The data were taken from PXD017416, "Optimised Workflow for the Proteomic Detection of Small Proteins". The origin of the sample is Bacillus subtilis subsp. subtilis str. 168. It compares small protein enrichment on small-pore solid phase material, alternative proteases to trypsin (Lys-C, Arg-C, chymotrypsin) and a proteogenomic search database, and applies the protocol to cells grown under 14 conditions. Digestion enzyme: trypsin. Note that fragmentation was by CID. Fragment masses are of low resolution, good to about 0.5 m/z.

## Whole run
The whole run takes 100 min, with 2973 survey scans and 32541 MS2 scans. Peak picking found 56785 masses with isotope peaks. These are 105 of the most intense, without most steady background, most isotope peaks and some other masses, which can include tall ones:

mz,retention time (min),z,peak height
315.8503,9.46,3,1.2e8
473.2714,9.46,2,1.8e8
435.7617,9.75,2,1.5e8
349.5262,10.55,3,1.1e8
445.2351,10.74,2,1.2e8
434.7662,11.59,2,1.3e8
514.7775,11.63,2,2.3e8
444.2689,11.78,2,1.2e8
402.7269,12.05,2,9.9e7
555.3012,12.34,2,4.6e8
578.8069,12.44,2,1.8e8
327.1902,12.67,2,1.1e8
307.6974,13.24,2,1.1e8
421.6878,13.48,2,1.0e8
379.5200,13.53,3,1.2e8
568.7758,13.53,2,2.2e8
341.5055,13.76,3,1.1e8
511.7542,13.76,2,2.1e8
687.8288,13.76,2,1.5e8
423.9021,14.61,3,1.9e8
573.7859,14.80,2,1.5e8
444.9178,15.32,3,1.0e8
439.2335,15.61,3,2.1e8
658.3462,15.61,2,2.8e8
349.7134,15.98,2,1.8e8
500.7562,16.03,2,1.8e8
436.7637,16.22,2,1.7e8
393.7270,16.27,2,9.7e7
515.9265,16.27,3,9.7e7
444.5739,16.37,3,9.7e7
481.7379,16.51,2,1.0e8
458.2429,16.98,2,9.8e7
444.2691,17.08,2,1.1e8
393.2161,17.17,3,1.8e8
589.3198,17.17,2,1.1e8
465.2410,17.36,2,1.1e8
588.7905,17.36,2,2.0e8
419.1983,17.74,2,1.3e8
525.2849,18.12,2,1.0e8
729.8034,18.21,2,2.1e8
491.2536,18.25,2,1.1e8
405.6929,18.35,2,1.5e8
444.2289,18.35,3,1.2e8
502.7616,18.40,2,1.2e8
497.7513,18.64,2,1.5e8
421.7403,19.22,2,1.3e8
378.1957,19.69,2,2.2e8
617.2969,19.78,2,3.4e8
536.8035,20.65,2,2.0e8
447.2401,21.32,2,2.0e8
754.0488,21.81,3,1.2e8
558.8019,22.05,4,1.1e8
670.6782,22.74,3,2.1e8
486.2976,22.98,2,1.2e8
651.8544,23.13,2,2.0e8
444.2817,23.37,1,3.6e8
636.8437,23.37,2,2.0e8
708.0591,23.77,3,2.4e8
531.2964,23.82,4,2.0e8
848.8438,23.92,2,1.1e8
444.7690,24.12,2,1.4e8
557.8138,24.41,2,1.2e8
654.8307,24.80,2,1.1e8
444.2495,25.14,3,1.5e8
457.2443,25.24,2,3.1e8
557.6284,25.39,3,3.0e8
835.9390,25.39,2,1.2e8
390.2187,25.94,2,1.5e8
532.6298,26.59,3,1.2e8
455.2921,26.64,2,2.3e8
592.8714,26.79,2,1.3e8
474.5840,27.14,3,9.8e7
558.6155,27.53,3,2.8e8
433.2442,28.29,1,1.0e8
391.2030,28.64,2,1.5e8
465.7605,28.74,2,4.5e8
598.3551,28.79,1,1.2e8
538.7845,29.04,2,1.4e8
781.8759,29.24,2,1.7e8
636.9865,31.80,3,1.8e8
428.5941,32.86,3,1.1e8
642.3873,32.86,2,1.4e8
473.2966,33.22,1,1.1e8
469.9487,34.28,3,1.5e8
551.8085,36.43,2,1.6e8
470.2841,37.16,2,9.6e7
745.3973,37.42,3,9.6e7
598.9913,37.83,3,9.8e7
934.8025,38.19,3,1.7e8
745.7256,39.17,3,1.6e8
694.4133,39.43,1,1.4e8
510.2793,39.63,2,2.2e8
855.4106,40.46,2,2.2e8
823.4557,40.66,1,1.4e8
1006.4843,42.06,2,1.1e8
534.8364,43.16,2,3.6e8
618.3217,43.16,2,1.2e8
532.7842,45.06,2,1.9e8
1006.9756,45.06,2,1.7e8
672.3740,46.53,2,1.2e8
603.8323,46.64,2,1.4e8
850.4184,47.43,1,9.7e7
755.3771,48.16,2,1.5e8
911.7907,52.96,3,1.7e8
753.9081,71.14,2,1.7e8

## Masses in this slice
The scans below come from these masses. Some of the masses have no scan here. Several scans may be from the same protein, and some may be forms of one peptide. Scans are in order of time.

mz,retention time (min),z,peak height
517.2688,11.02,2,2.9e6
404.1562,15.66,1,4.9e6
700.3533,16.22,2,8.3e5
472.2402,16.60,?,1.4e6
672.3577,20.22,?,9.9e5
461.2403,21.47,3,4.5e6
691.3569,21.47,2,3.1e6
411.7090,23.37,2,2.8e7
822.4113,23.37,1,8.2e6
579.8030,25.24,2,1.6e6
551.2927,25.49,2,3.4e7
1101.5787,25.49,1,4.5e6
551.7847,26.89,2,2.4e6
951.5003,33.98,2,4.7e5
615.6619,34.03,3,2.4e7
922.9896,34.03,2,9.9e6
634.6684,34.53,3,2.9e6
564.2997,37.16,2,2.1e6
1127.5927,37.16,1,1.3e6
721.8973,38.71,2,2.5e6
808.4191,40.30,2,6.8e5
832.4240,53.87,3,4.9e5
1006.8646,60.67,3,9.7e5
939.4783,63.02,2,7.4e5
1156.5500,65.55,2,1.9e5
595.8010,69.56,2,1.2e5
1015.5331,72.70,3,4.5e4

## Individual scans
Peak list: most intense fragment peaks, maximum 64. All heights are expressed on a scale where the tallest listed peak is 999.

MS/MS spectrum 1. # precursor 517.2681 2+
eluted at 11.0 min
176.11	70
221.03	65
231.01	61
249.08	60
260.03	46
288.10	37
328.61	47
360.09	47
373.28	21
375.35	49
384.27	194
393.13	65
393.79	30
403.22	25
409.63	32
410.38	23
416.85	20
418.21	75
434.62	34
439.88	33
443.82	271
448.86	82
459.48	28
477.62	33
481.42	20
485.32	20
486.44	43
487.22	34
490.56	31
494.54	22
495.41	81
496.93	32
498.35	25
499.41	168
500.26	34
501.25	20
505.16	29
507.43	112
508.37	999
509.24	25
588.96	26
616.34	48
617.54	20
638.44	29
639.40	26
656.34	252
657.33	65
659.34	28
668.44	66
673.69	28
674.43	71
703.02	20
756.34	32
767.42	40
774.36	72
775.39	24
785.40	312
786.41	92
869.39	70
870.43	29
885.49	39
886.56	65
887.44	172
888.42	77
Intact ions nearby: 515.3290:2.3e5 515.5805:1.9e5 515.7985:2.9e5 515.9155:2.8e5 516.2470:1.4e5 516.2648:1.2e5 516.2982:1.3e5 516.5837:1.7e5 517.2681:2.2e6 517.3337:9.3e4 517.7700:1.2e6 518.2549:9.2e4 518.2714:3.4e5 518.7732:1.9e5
Top candidate: FTEHTSAIK
Estimated probability: 0.99
Fragment annotation: 221.03 is a_2; 231.01 is b_2-H2O; 249.08 is b_2; 360.09 is b_3-H2O; 384.27 is y_7-H2O++; 418.21 is y_4; 443.82 is y_8++; 508.37 is p-H2O++; 616.34 is b_5; 656.34 is y_6; 657.33 is y_6 isotope; 756.34 is b_7-H2O; 767.42 is y_7-H2O; 774.36 is b_7; 775.39 is b_7 isotope; 785.40 is y_7; 786.41 is y_7 isotope; 887.44 is b_8; 888.42 is b_8 isotope

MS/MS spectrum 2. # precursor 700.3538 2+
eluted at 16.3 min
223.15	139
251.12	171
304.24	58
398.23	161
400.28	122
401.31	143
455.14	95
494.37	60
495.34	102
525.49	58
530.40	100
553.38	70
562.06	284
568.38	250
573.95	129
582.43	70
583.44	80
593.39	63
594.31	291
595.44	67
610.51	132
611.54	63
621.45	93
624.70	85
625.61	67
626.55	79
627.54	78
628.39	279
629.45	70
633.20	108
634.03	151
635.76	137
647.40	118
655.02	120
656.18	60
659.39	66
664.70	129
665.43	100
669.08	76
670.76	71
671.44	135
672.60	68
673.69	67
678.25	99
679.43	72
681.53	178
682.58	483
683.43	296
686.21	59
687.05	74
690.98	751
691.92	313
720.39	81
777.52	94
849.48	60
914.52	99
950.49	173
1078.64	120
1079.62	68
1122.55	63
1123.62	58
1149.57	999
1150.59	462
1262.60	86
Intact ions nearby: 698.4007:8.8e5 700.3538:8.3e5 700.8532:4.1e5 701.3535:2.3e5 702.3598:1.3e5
Top candidate: HIAQTESAVNAMK
Estimated probability: 0.99
Fragment annotation: 223.15 is a_2; 251.12 is b_2; 304.24 is b_3-H2O; 633.20 is y_6; 690.98 is p-H2O++; 720.39 is y_7; 849.48 is y_8; 950.49 is y_9; 1078.64 is y_10; 1079.62 is y_10 isotope; 1122.55 is b_11; 1149.57 is y_11; 1150.59 is y_11 isotope; 1262.60 is y_12

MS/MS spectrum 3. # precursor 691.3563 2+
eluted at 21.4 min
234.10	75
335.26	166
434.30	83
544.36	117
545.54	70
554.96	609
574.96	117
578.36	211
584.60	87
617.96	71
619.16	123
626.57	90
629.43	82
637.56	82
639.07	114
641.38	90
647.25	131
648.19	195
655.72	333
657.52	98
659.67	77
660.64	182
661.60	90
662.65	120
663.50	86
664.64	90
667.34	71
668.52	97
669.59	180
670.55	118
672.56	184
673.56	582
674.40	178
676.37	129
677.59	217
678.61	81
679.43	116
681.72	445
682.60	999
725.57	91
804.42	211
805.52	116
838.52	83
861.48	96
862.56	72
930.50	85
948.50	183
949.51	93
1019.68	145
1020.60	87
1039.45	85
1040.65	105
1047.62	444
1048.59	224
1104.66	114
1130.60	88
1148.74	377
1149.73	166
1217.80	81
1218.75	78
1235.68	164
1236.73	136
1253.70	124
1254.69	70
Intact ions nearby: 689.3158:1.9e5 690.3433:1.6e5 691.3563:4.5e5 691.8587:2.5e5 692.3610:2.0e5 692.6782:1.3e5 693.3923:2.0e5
Top candidate: SGEGGRLFGSVTSK
Estimated probability: 0.99
Fragment annotation: 234.10 is y_2; 335.26 is y_3; 434.30 is y_4; 544.36 is b_6; 554.96 is y_11++; 574.96 is b_12++; 578.36 is y_6; 629.43 is a_7; 648.19 is y_13++; 657.52 is b_7; 682.60 is p-H2O++; 725.57 is y_7; 804.42 is b_8; 805.52 is b_8 isotope; 838.52 is y_8; 861.48 is b_9; 930.50 is b_10-H2O; 948.50 is b_10; 949.51 is b_10 isotope; 1047.62 is b_11; 1048.59 is b_11 isotope; 1130.60 is b_12-H2O; 1148.74 is b_12; 1149.73 is b_12 isotope; 1235.68 is b_13; 1236.73 is b_13 isotope

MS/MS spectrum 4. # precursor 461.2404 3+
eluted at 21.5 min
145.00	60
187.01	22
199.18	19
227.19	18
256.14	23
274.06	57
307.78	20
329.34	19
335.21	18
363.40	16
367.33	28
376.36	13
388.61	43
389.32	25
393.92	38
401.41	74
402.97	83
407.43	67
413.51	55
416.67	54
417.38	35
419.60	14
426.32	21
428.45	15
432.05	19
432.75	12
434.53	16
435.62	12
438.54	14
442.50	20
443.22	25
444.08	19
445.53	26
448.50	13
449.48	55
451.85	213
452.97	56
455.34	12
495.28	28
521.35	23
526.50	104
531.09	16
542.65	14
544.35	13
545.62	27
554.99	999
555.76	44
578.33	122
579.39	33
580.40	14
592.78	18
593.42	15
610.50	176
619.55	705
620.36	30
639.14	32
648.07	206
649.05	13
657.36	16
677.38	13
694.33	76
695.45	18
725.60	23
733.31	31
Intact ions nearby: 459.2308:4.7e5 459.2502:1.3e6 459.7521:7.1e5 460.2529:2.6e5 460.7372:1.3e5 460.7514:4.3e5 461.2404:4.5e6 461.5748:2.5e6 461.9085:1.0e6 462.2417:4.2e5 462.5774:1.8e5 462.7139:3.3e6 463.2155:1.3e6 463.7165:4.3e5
The same neutral mass as scan 3, in a different charge state and at about the same time. Recurring here: that scan's y_6, y_11++ and y_13++.
Top candidate: SGEGGRLFGSVTSK
Estimated probability: 0.99
Fragment annotation: 145.00 is b_2; 256.14 is b_3-H2O; 274.06 is b_3; 402.97 is b_8++; 521.35 is y_5; 526.50 is y_10++; 554.99 is y_11++; 578.33 is y_6; 579.39 is y_6 isotope; 610.50 is y_12-H2O++; 619.55 is y_12++; 648.07 is y_13++

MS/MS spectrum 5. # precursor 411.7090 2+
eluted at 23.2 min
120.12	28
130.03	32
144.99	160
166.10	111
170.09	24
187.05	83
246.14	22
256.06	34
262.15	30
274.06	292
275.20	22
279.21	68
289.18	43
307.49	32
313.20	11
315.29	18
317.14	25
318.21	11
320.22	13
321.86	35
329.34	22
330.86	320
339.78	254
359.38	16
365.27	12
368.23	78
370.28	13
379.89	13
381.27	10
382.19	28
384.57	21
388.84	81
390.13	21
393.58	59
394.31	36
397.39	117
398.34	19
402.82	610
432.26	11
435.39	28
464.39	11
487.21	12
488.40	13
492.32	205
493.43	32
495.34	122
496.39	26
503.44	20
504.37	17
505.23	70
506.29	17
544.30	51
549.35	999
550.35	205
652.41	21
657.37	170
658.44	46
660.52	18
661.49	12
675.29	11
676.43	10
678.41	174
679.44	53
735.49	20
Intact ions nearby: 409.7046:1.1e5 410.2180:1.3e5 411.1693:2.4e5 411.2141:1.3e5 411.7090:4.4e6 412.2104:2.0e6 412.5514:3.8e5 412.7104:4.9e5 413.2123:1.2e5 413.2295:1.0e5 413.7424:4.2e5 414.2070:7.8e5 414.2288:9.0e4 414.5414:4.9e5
Compared with scan 3, this peptide measures about 559.29 Da lighter. Recurring here: scan 3's b_6 and b_7. Moved by the same mass, divided by the ion's charge: that scan's y_7 to 166.10 (y_1 here), y_8 to 279.21 (y_2 here), y_13++ to 368.23 (y_7++ here).
Top candidate: SGEGGRLF
Estimated probability: 0.99
Fragment annotation: 120.12 is imm(F); 144.99 is b_2; 166.10 is y_1; 246.14 is a_3; 256.06 is b_3-H2O; 274.06 is b_3; 279.21 is y_2; 330.86 is y_6-H2O++; 339.78 is y_6++; 368.23 is y_7++; 402.82 is p-H2O++; 435.39 is y_3; 492.32 is y_4; 493.43 is y_4 isotope; 544.30 is b_6; 549.35 is y_5; 550.35 is y_5 isotope; 657.37 is b_7; 658.44 is b_7 isotope; 678.41 is y_6; 679.44 is y_6 isotope; 735.49 is y_7

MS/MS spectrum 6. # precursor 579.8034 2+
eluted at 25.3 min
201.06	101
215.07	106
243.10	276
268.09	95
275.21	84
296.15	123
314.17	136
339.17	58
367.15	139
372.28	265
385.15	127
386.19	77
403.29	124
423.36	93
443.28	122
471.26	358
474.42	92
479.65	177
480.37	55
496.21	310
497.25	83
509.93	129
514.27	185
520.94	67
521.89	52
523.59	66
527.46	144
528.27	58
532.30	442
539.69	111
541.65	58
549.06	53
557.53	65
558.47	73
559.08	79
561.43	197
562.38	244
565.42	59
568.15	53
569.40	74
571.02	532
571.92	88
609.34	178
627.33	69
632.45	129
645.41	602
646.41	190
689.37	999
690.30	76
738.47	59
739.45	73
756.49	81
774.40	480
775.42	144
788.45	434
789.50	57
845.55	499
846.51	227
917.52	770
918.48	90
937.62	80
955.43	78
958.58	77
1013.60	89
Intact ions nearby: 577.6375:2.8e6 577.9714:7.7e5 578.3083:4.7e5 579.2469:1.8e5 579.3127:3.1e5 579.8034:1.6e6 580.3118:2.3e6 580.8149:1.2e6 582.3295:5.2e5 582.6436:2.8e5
Top candidate: unidentified

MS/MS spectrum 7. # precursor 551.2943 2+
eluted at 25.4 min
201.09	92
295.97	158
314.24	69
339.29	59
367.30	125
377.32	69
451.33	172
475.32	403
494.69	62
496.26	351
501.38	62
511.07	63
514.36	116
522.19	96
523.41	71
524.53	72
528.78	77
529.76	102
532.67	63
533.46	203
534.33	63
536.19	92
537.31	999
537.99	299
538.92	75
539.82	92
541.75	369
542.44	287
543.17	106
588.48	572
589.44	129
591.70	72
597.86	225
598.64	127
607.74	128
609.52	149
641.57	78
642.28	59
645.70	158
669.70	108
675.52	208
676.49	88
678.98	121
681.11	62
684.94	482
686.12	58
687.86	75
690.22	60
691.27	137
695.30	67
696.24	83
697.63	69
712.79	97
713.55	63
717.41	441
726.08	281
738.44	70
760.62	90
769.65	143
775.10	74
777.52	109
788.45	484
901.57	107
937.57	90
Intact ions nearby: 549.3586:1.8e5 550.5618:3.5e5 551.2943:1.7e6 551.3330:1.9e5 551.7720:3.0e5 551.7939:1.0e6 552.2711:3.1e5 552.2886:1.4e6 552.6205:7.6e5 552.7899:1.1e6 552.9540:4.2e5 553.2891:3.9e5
Top candidate: EAIAELEQAK
Estimated probability: 0.99
Fragment annotation: 201.09 is b_2; 314.24 is b_3; 367.30 is b_4-H2O; 451.33 is y_8++; 475.32 is y_4; 496.26 is b_5-H2O; 514.36 is b_5; 542.44 is p-H2O++; 588.48 is y_5; 589.44 is y_5 isotope; 717.41 is y_6; 738.44 is b_7-H2O; 788.45 is y_7; 901.57 is y_8; 937.57 is b_9-H2O

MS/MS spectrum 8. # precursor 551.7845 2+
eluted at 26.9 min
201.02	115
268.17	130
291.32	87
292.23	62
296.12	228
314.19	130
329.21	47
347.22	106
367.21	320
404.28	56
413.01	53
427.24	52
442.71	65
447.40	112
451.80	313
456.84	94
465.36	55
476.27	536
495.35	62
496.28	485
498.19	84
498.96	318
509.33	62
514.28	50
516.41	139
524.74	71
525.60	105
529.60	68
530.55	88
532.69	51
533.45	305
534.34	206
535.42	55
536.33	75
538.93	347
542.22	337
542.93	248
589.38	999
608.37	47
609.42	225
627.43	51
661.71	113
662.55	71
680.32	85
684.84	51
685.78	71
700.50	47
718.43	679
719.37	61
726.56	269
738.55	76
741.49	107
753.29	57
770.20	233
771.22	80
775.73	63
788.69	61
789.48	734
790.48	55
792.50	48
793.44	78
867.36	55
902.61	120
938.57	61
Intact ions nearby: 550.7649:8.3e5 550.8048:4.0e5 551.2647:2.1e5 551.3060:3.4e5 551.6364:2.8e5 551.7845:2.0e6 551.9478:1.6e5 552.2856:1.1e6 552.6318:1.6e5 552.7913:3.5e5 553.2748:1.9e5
Relative to scan 7, the neutral mass is about 0.98 Da heavier. The peaks in common include that scan's b_2, b_3, b_5 and y_8++.
Top candidate: EAIAELEQ(deam)AK
Estimated probability: 0.95
Fragment annotation: 201.02 is b_2; 296.12 is b_3-H2O; 314.19 is b_3; 329.21 is y_3-H2O; 347.22 is y_3; 367.21 is b_4-H2O; 451.80 is y_8++; 476.27 is y_4; 496.28 is b_5-H2O; 514.28 is b_5; 542.93 is p-H2O++; 589.38 is y_5; 609.42 is b_6-H2O; 627.43 is b_6; 700.50 is y_6-H2O; 718.43 is y_6; 719.37 is y_6 isotope; 738.55 is b_7-H2O; 789.48 is y_7; 790.48 is y_7 isotope; 902.61 is y_8; 938.57 is b_9-H2O

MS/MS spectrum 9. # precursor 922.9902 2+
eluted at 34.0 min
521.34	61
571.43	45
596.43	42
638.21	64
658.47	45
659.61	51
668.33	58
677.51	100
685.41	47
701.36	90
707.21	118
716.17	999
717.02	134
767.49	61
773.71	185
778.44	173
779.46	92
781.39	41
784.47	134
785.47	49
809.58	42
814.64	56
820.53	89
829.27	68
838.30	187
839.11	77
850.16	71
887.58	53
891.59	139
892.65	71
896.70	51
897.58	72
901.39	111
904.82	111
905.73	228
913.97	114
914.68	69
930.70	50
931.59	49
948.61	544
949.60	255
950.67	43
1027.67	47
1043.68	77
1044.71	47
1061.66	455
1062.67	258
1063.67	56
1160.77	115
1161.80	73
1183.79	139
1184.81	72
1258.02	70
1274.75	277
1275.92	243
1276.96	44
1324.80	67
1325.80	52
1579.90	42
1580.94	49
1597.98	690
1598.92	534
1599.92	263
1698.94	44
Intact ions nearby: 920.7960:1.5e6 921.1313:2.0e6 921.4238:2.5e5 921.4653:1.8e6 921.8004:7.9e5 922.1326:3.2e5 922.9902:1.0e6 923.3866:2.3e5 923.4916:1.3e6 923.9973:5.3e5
Top candidate: AVEDGVNVIGLTRGTDTK
Estimated probability: 0.99
Fragment annotation: 521.34 is y_5; 571.43 is b_6; 668.33 is b_7-NH3; 677.51 is y_6; 685.41 is b_7; 707.21 is y_14-H2O++; 716.17 is y_14++; 767.49 is b_8-NH3; 773.71 is y_15++; 778.44 is y_7; 779.46 is y_7 isotope; 784.47 is b_8; 785.47 is b_8 isotope; 838.30 is y_16++; 887.58 is y_17++; 891.59 is y_8; 892.65 is y_8 isotope; 897.58 is b_9; 913.97 is p-H2O++; 930.70 is y_9-H2O; 948.61 is y_9; 949.60 is y_9 isotope; 1043.68 is y_10-H2O; 1061.66 is y_10; 1062.67 is y_10 isotope; 1160.77 is y_11; 1161.80 is y_11 isotope; 1274.75 is y_12; 1275.92 is y_12 isotope; 1324.80 is b_13; 1325.80 is b_13 isotope; 1579.90 is b_16-H2O; 1580.94 is b_16-NH3; 1597.98 is b_16; 1598.92 is b_16 isotope; 1698.94 is b_17

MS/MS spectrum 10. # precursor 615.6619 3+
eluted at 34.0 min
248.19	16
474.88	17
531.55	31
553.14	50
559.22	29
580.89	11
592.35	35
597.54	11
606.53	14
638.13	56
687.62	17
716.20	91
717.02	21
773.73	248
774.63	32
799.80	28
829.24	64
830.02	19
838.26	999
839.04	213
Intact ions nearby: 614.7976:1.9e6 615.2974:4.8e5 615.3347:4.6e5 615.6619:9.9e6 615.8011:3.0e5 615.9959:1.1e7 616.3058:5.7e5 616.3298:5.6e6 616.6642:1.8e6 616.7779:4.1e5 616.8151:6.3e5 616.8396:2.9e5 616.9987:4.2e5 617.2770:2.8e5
Same neutral mass as scan 9, in a different charge state and at about the same time. Shared peaks include that scan's y_14++, y_15++ and y_16++.
Top candidate: AVEDGVNVIGLTRGTDTK
Estimated probability: 0.99
Fragment annotation: 248.19 is y_2; 531.55 is y_10++; 559.22 is y_16+++; 592.35 is y_17+++; 638.13 is y_12++; 716.20 is y_14++; 773.73 is y_15++; 799.80 is b_16++; 838.26 is y_16++

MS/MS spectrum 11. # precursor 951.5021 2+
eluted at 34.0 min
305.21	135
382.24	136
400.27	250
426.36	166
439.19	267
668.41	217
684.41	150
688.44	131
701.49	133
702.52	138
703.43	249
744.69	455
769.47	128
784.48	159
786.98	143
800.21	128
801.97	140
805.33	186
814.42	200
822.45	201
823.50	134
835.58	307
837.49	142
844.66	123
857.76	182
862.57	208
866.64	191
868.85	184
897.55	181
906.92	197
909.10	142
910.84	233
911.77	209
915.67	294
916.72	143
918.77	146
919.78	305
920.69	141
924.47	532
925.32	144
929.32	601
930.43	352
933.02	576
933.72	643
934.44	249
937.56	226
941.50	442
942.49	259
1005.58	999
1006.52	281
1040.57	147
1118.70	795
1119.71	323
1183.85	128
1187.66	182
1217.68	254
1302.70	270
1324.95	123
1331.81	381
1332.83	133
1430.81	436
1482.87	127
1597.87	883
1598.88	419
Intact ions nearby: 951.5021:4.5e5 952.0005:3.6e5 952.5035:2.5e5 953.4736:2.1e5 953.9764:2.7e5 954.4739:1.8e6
Top candidate: not identified

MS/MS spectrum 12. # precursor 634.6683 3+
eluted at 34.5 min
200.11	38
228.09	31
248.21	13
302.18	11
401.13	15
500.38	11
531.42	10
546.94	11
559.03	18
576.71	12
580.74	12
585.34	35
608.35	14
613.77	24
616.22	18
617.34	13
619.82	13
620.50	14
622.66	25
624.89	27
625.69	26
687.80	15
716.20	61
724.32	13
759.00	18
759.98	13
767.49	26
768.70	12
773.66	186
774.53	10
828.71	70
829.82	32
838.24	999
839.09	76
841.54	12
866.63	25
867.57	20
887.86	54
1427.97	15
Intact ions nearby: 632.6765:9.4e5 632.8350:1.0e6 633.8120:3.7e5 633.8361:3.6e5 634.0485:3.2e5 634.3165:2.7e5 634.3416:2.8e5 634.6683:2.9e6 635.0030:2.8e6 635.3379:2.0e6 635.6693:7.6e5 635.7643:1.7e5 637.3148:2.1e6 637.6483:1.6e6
Top candidate: (cam)-AVEDGVNVIGLTRGTDTK
Estimated probability: 0.35
Fragment annotation: 200.11 is a_2; 228.09 is b_2; 613.77 is b_12++; 716.20 is y_14++; 773.66 is y_15++; 838.24 is y_16++; 887.86 is y_17++

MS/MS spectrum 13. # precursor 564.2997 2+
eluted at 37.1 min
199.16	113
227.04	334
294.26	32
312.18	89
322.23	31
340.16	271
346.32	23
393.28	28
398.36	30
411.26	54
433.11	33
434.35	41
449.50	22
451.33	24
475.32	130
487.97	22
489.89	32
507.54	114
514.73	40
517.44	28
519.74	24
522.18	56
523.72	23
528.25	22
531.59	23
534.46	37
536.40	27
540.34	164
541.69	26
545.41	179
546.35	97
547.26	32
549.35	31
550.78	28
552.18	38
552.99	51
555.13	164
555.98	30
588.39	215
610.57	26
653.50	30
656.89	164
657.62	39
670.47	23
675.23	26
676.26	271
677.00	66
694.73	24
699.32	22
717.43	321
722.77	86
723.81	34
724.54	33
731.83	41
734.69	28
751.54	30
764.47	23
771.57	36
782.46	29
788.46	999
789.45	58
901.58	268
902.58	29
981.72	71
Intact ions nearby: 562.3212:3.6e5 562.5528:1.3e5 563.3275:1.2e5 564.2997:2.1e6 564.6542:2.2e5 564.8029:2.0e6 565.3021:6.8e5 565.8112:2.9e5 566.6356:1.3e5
Compared with scan 7, this peptide measures about 26.01 Da heavier. Shared peaks include scan 7's y_4, y_5, y_6, y_7, y_8 and y_8++. Shifted by that mass: scan 7's b_2 to 227.04, b_3 to 340.16, b_5 to 540.34.
Top candidate: (+26)-EAIAELEQAK
Estimated probability: 0.85
Fragment annotation: 199.16 is a_2; 227.04 is b_2; 312.18 is a_3; 322.23 is b_3-H2O; 340.16 is b_3; 346.32 is y_3; 393.28 is b_4-H2O; 411.26 is b_4; 451.33 is y_8++; 475.32 is y_4; 540.34 is b_5; 555.13 is p-H2O++; 588.39 is y_5; 653.50 is b_6; 699.32 is y_6-H2O; 717.43 is y_6; 764.47 is b_7-H2O; 782.46 is b_7; 788.46 is y_7; 789.45 is y_7 isotope; 901.58 is y_8; 902.58 is y_8 isotope

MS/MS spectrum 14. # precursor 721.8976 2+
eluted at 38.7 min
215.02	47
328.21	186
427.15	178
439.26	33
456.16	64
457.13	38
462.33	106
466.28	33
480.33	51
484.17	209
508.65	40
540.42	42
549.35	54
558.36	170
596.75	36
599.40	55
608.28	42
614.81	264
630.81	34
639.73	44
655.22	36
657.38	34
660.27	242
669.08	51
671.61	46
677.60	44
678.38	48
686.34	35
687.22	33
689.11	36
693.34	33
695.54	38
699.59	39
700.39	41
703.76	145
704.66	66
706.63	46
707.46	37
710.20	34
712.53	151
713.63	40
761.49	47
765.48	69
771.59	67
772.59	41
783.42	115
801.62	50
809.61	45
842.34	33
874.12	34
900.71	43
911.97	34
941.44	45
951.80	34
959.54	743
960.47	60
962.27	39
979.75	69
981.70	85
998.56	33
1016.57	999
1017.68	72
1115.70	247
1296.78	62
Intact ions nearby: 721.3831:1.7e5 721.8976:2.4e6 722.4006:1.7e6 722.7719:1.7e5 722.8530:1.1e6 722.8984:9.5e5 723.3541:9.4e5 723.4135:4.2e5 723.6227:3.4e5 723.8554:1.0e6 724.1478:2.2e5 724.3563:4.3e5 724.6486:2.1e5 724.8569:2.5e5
Top candidate: DVIVGPTTPTPAFK
Estimated probability: 0.99
Fragment annotation: 215.02 is b_2; 328.21 is b_3; 427.15 is b_4; 456.16 is a_5; 462.33 is y_4; 466.28 is b_5-H2O; 480.33 is y_9++; 484.17 is b_5; 558.36 is y_11++; 614.81 is y_12++; 660.27 is y_6; 761.49 is y_7; 765.48 is b_8-H2O; 783.42 is b_8; 941.44 is y_9-H2O; 959.54 is y_9; 960.47 is y_9 isotope; 981.70 is b_10; 998.56 is y_10-H2O; 1016.57 is y_10; 1017.68 is y_10 isotope; 1115.70 is y_11; 1296.78 is b_13

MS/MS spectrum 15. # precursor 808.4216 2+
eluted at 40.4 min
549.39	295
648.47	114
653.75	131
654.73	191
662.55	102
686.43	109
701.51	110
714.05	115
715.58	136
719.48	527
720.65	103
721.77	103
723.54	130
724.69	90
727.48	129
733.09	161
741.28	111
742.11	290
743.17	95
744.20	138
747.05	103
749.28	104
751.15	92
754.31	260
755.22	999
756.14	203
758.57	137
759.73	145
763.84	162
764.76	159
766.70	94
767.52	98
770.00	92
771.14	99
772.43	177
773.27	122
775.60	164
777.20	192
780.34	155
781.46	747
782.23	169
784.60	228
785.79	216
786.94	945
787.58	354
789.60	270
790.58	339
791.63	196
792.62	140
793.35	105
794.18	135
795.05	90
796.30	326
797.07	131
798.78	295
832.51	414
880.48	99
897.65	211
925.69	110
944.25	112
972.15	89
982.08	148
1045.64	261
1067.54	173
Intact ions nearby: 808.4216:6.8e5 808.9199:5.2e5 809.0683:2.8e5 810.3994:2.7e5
Against scan 9, this peptide measures about 229.14 Da lighter. The peaks in common include scan 9's b_9. Shifted by that mass: scan 9's y_7 to 549.39 (y_5 here), y_8 to 662.55 (y_6 here), y_9 to 719.48 (y_7 here), y_10 to 832.51 (y_8 here), y_12 to 1045.64 (y_10 here).
Top candidate: AVEDGVNVIGLTRGTD
Estimated probability: 0.99
Fragment annotation: 549.39 is y_5; 662.55 is y_6; 719.48 is y_7; 720.65 is y_7 isotope; 832.51 is y_8; 897.65 is b_9; 1045.64 is y_10

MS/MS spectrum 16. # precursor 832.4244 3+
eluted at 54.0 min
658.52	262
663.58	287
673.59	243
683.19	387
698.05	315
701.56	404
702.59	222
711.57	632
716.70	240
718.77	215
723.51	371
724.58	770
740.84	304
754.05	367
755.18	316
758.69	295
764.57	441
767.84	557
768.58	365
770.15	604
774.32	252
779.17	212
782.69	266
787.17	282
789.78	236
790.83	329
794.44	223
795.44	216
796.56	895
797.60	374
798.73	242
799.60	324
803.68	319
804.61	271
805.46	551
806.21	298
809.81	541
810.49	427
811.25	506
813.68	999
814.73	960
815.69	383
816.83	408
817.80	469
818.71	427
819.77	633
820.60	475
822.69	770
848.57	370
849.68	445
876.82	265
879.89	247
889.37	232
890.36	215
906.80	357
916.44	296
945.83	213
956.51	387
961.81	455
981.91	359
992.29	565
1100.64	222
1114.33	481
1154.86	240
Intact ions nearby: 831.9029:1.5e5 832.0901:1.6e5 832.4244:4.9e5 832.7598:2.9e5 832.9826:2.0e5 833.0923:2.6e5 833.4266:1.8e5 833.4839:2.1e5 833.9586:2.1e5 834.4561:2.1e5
Top candidate: (+26)-ELDEAVDGRSEHGLLFGMPIGVK
Estimated probability: 0.35
Fragment annotation: 683.19 is b_12++; 701.56 is y_7; 702.59 is y_7 isotope; 711.57 is b_13++; 848.57 is y_8; 849.68 is y_16++; 956.51 is y_18++; 961.81 is y_9; 992.29 is y_19++ or b_18++; 1114.33 is y_21++

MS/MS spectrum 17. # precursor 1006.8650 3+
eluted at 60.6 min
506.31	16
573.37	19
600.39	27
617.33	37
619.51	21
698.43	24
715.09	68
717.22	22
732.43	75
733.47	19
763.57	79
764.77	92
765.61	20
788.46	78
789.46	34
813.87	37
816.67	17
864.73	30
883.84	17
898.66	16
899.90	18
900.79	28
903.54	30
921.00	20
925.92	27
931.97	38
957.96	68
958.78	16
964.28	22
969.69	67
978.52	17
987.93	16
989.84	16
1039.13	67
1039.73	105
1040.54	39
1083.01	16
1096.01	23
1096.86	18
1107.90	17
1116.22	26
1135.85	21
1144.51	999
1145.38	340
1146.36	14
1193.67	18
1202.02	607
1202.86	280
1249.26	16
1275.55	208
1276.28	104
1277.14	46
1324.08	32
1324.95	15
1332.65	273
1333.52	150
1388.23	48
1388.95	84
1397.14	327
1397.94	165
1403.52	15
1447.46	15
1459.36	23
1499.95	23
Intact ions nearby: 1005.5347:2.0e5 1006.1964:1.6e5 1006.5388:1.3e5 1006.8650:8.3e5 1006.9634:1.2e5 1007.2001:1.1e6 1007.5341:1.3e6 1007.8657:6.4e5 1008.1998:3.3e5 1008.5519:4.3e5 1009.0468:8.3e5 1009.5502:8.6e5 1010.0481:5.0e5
Top candidate: ILENFDPIYDATVVQRLQDAEAVTIGK
Estimated probability: 0.99
Fragment annotation: 617.33 is b_5; 715.09 is y_13++; 717.22 is y_7; 732.43 is b_6; 733.47 is b_6 isotope; 764.77 is y_14++; 788.46 is y_8; 789.46 is y_8 isotope; 813.87 is y_15++; 864.73 is y_16++; 903.54 is y_9; 1039.13 is y_19++; 1116.22 is b_19++; 1144.51 is y_11 or y_21++; 1202.02 is y_22++; 1275.55 is y_23++; 1332.65 is y_24++; 1397.14 is y_25++

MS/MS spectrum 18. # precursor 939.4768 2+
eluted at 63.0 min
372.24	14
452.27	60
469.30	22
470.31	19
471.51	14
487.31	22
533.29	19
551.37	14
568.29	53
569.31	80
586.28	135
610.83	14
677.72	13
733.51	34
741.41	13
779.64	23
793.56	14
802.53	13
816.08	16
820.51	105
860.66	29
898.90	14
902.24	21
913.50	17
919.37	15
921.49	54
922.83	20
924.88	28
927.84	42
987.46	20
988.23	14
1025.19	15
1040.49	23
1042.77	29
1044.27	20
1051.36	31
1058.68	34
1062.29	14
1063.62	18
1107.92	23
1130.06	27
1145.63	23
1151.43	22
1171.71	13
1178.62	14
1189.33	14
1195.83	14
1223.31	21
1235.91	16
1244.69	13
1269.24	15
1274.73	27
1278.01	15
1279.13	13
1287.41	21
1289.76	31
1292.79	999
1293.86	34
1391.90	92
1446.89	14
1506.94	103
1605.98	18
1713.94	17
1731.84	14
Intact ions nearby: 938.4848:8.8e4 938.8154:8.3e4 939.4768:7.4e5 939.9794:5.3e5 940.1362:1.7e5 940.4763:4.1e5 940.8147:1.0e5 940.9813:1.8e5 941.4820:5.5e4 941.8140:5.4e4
Top candidate: SANVDVPDFLSSLTGDIK
Estimated probability: 0.99
Fragment annotation: 469.30 is b_5-H2O; 487.31 is b_5; 568.29 is b_6-H2O; 569.31 is b_6-NH3; 586.28 is b_6; 733.51 is y_7; 820.51 is y_8; 860.66 is y_16++; 1040.49 is b_10-H2O; 1058.68 is b_10; 1145.63 is b_11; 1274.73 is y_12-H2O; 1292.79 is y_12; 1293.86 is y_12 isotope; 1391.90 is y_13; 1506.94 is y_14; 1713.94 is b_17-H2O

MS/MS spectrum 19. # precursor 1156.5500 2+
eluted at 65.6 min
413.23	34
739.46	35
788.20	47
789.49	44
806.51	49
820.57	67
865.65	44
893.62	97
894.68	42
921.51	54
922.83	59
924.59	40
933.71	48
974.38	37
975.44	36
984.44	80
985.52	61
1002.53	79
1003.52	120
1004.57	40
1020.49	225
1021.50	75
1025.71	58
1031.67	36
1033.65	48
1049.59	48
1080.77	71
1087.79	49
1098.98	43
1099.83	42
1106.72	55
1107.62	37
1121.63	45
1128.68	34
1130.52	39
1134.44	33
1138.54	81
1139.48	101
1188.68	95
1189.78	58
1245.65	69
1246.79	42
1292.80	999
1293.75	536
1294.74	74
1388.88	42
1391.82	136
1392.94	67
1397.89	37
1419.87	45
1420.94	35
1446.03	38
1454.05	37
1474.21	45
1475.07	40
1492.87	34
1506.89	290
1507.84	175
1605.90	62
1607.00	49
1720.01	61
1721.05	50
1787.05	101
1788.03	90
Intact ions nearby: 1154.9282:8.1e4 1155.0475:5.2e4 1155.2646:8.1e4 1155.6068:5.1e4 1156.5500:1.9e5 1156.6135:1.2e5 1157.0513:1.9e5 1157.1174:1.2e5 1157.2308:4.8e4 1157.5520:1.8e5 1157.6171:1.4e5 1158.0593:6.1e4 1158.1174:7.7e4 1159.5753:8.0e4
Compared with scan 18, this peptide measures about 434.15 Da heavier. Shared peaks include scan 18's y_8, y_12, y_13 and y_14. Shifted by that mass: that scan's b_5 to 921.51 (b_9 here), b_6 to 1020.49 (b_10 here), b_10 to 1492.87 (b_14 here).
Top candidate: MDSTSANVDVPDFLSSLTGDIK
Estimated probability: 0.90
Fragment annotation: 789.49 is b_8-NH3; 806.51 is b_8; 820.57 is y_8; 893.62 is a_9; 921.51 is b_9; 933.71 is y_9; 1002.53 is b_10-H2O; 1003.52 is b_10-NH3; 1004.57 is b_10-NH3 isotope; 1020.49 is b_10; 1021.50 is b_10 isotope; 1033.65 is y_20++; 1080.77 is y_10; 1292.80 is y_12; 1293.75 is y_12 isotope; 1391.82 is y_13; 1392.94 is y_13 isotope; 1492.87 is b_14; 1506.89 is y_14; 1507.84 is y_14 isotope; 1605.90 is y_15; 1607.00 is y_15 isotope; 1720.01 is y_16; 1721.05 is y_16 isotope

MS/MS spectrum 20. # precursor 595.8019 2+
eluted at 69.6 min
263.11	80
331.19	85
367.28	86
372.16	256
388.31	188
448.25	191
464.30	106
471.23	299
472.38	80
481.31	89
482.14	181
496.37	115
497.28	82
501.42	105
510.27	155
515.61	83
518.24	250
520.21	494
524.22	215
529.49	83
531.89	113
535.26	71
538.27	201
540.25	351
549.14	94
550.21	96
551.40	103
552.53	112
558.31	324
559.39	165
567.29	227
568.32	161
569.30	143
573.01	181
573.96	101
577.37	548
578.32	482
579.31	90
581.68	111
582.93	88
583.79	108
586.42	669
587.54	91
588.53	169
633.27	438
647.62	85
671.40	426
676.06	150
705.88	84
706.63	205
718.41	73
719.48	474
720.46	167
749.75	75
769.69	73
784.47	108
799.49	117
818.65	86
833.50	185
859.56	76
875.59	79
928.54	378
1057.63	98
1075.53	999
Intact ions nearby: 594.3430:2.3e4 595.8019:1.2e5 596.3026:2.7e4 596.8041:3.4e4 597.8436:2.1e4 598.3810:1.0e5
Top candidate: DLESIIQEFP
Estimated probability: 0.80
Next best: LDESIIQEFP [0.20]
The order of two neighbouring residues is in doubt.
Fragment annotation (first sequence): 263.11 is y_2; 520.21 is y_4; 540.25 is b_5-H2O; 558.31 is b_5; 586.42 is p-H2O++; 633.27 is y_5; 671.40 is b_6; 799.49 is b_7; 833.50 is y_7; 928.54 is b_8; 1057.63 is b_9-H2O or y_9-H2O; 1075.53 is y_9 or b_9

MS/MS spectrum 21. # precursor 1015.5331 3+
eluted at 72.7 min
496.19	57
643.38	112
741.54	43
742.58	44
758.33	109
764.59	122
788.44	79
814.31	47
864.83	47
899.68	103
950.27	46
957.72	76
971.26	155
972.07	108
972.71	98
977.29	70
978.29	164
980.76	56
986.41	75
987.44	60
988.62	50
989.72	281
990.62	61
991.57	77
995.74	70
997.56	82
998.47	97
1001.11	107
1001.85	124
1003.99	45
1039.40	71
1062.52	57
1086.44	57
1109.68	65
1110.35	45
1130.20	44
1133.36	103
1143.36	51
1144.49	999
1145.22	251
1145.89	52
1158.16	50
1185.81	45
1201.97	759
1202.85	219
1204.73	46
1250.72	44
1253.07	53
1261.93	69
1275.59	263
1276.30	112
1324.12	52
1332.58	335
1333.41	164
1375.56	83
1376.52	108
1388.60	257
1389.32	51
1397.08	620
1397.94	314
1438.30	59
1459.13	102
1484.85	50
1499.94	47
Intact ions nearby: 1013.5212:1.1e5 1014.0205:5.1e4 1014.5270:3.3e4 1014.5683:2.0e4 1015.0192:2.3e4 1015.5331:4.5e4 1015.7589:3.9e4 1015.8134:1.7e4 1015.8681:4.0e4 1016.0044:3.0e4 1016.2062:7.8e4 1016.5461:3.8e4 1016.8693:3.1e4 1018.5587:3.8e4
Against scan 17, the neutral mass is about 26.00 Da heavier. The peaks in common include scan 17's y_8, y_14++, y_22++, y_23++, y_24++ and y_25++. Shifted by that mass: that scan's b_5 to 643.38, b_6 to 758.33.
Top candidate: (+26)-ILENFDPIYDATVVQRLQDAEAVTIGK
Estimated probability: 0.75
Fragment annotation: 496.19 is b_4; 643.38 is b_5; 758.33 is b_6; 764.59 is y_14++; 788.44 is y_8; 957.72 is y_18++; 998.47 is b_17-H2O++; 1144.49 is y_11; 1201.97 is y_22++; 1275.59 is y_23++; 1332.58 is y_24++; 1397.08 is y_25++

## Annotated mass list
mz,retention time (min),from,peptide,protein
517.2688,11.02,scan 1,FTEHTSAIK,mtrB
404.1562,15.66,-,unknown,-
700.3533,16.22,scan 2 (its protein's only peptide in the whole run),HIAQTESAVNAMK,yxiC (rests on one peptide)
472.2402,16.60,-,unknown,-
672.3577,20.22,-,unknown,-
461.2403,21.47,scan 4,SGEGGRLFGSVTSK,rplI
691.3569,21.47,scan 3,SGEGGRLFGSVTSK,rplI
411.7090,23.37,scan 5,SGEGGRLF,rplI
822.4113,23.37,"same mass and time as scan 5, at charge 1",SGEGGRLF,rplI
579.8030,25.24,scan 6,unknown,-
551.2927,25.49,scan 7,EAIAELEQAK,rplI
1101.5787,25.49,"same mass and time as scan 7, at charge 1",EAIAELEQAK,rplI
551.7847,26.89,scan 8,EAIAELEQ(deam)AK,rplI
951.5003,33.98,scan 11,unknown,-
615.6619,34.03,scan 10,AVEDGVNVIGLTRGTDTK,mtrB
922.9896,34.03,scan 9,AVEDGVNVIGLTRGTDTK,mtrB
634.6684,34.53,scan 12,(cam)-AVEDGVNVIGLTRGTDTK (only a guess),"mtrB, if the peptide is right"
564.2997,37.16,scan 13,(+26)-EAIAELEQAK,rplI
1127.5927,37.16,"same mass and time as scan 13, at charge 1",(+26)-EAIAELEQAK,rplI
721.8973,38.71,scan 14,DVIVGPTTPTPAFK,gatA
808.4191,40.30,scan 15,AVEDGVNVIGLTRGTD,mtrB
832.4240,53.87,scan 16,(+26)-ELDEAVDGRSEHGLLFGMPIGVK (only a guess),"gatA, if the peptide is right"
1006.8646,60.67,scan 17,ILENFDPIYDATVVQRLQDAEAVTIGK,gatA
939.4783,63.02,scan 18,SANVDVPDFLSSLTGDIK,gatA
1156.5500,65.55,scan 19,MDSTSANVDVPDFLSSLTGDIK,gatA
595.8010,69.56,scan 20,DLESIIQEFP (uncertain),"yokE, if the peptide is right"
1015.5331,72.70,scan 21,(+26)-ILENFDPIYDATVVQRLQDAEAVTIGK (uncertain),"gatA, if the peptide is right"

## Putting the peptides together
- Scans 1, 9, 10 and 15: 3 peptides of Transcription attenuation protein MtrB (mtrB, P19466). These scans cover residues 14-31 and 48-56 of its 75 residues. Scan 12 may belong here too.
- Scans 3, 4, 5, 7, 8 and 13: 3 peptides of Large ribosomal subunit protein bL9 (rplI, P37437). These scans cover residues 57-66 and 83-96 of its 149 residues.
- Scans 14, 17, 18 and 19: 4 peptides of Glutamyl-tRNA(Gln) amidotransferase subunit A (gatA, O06491). These scans cover residues 95-121, 236-257 and 397-410 of its 485 residues. Scans 16 and 21 may belong here too.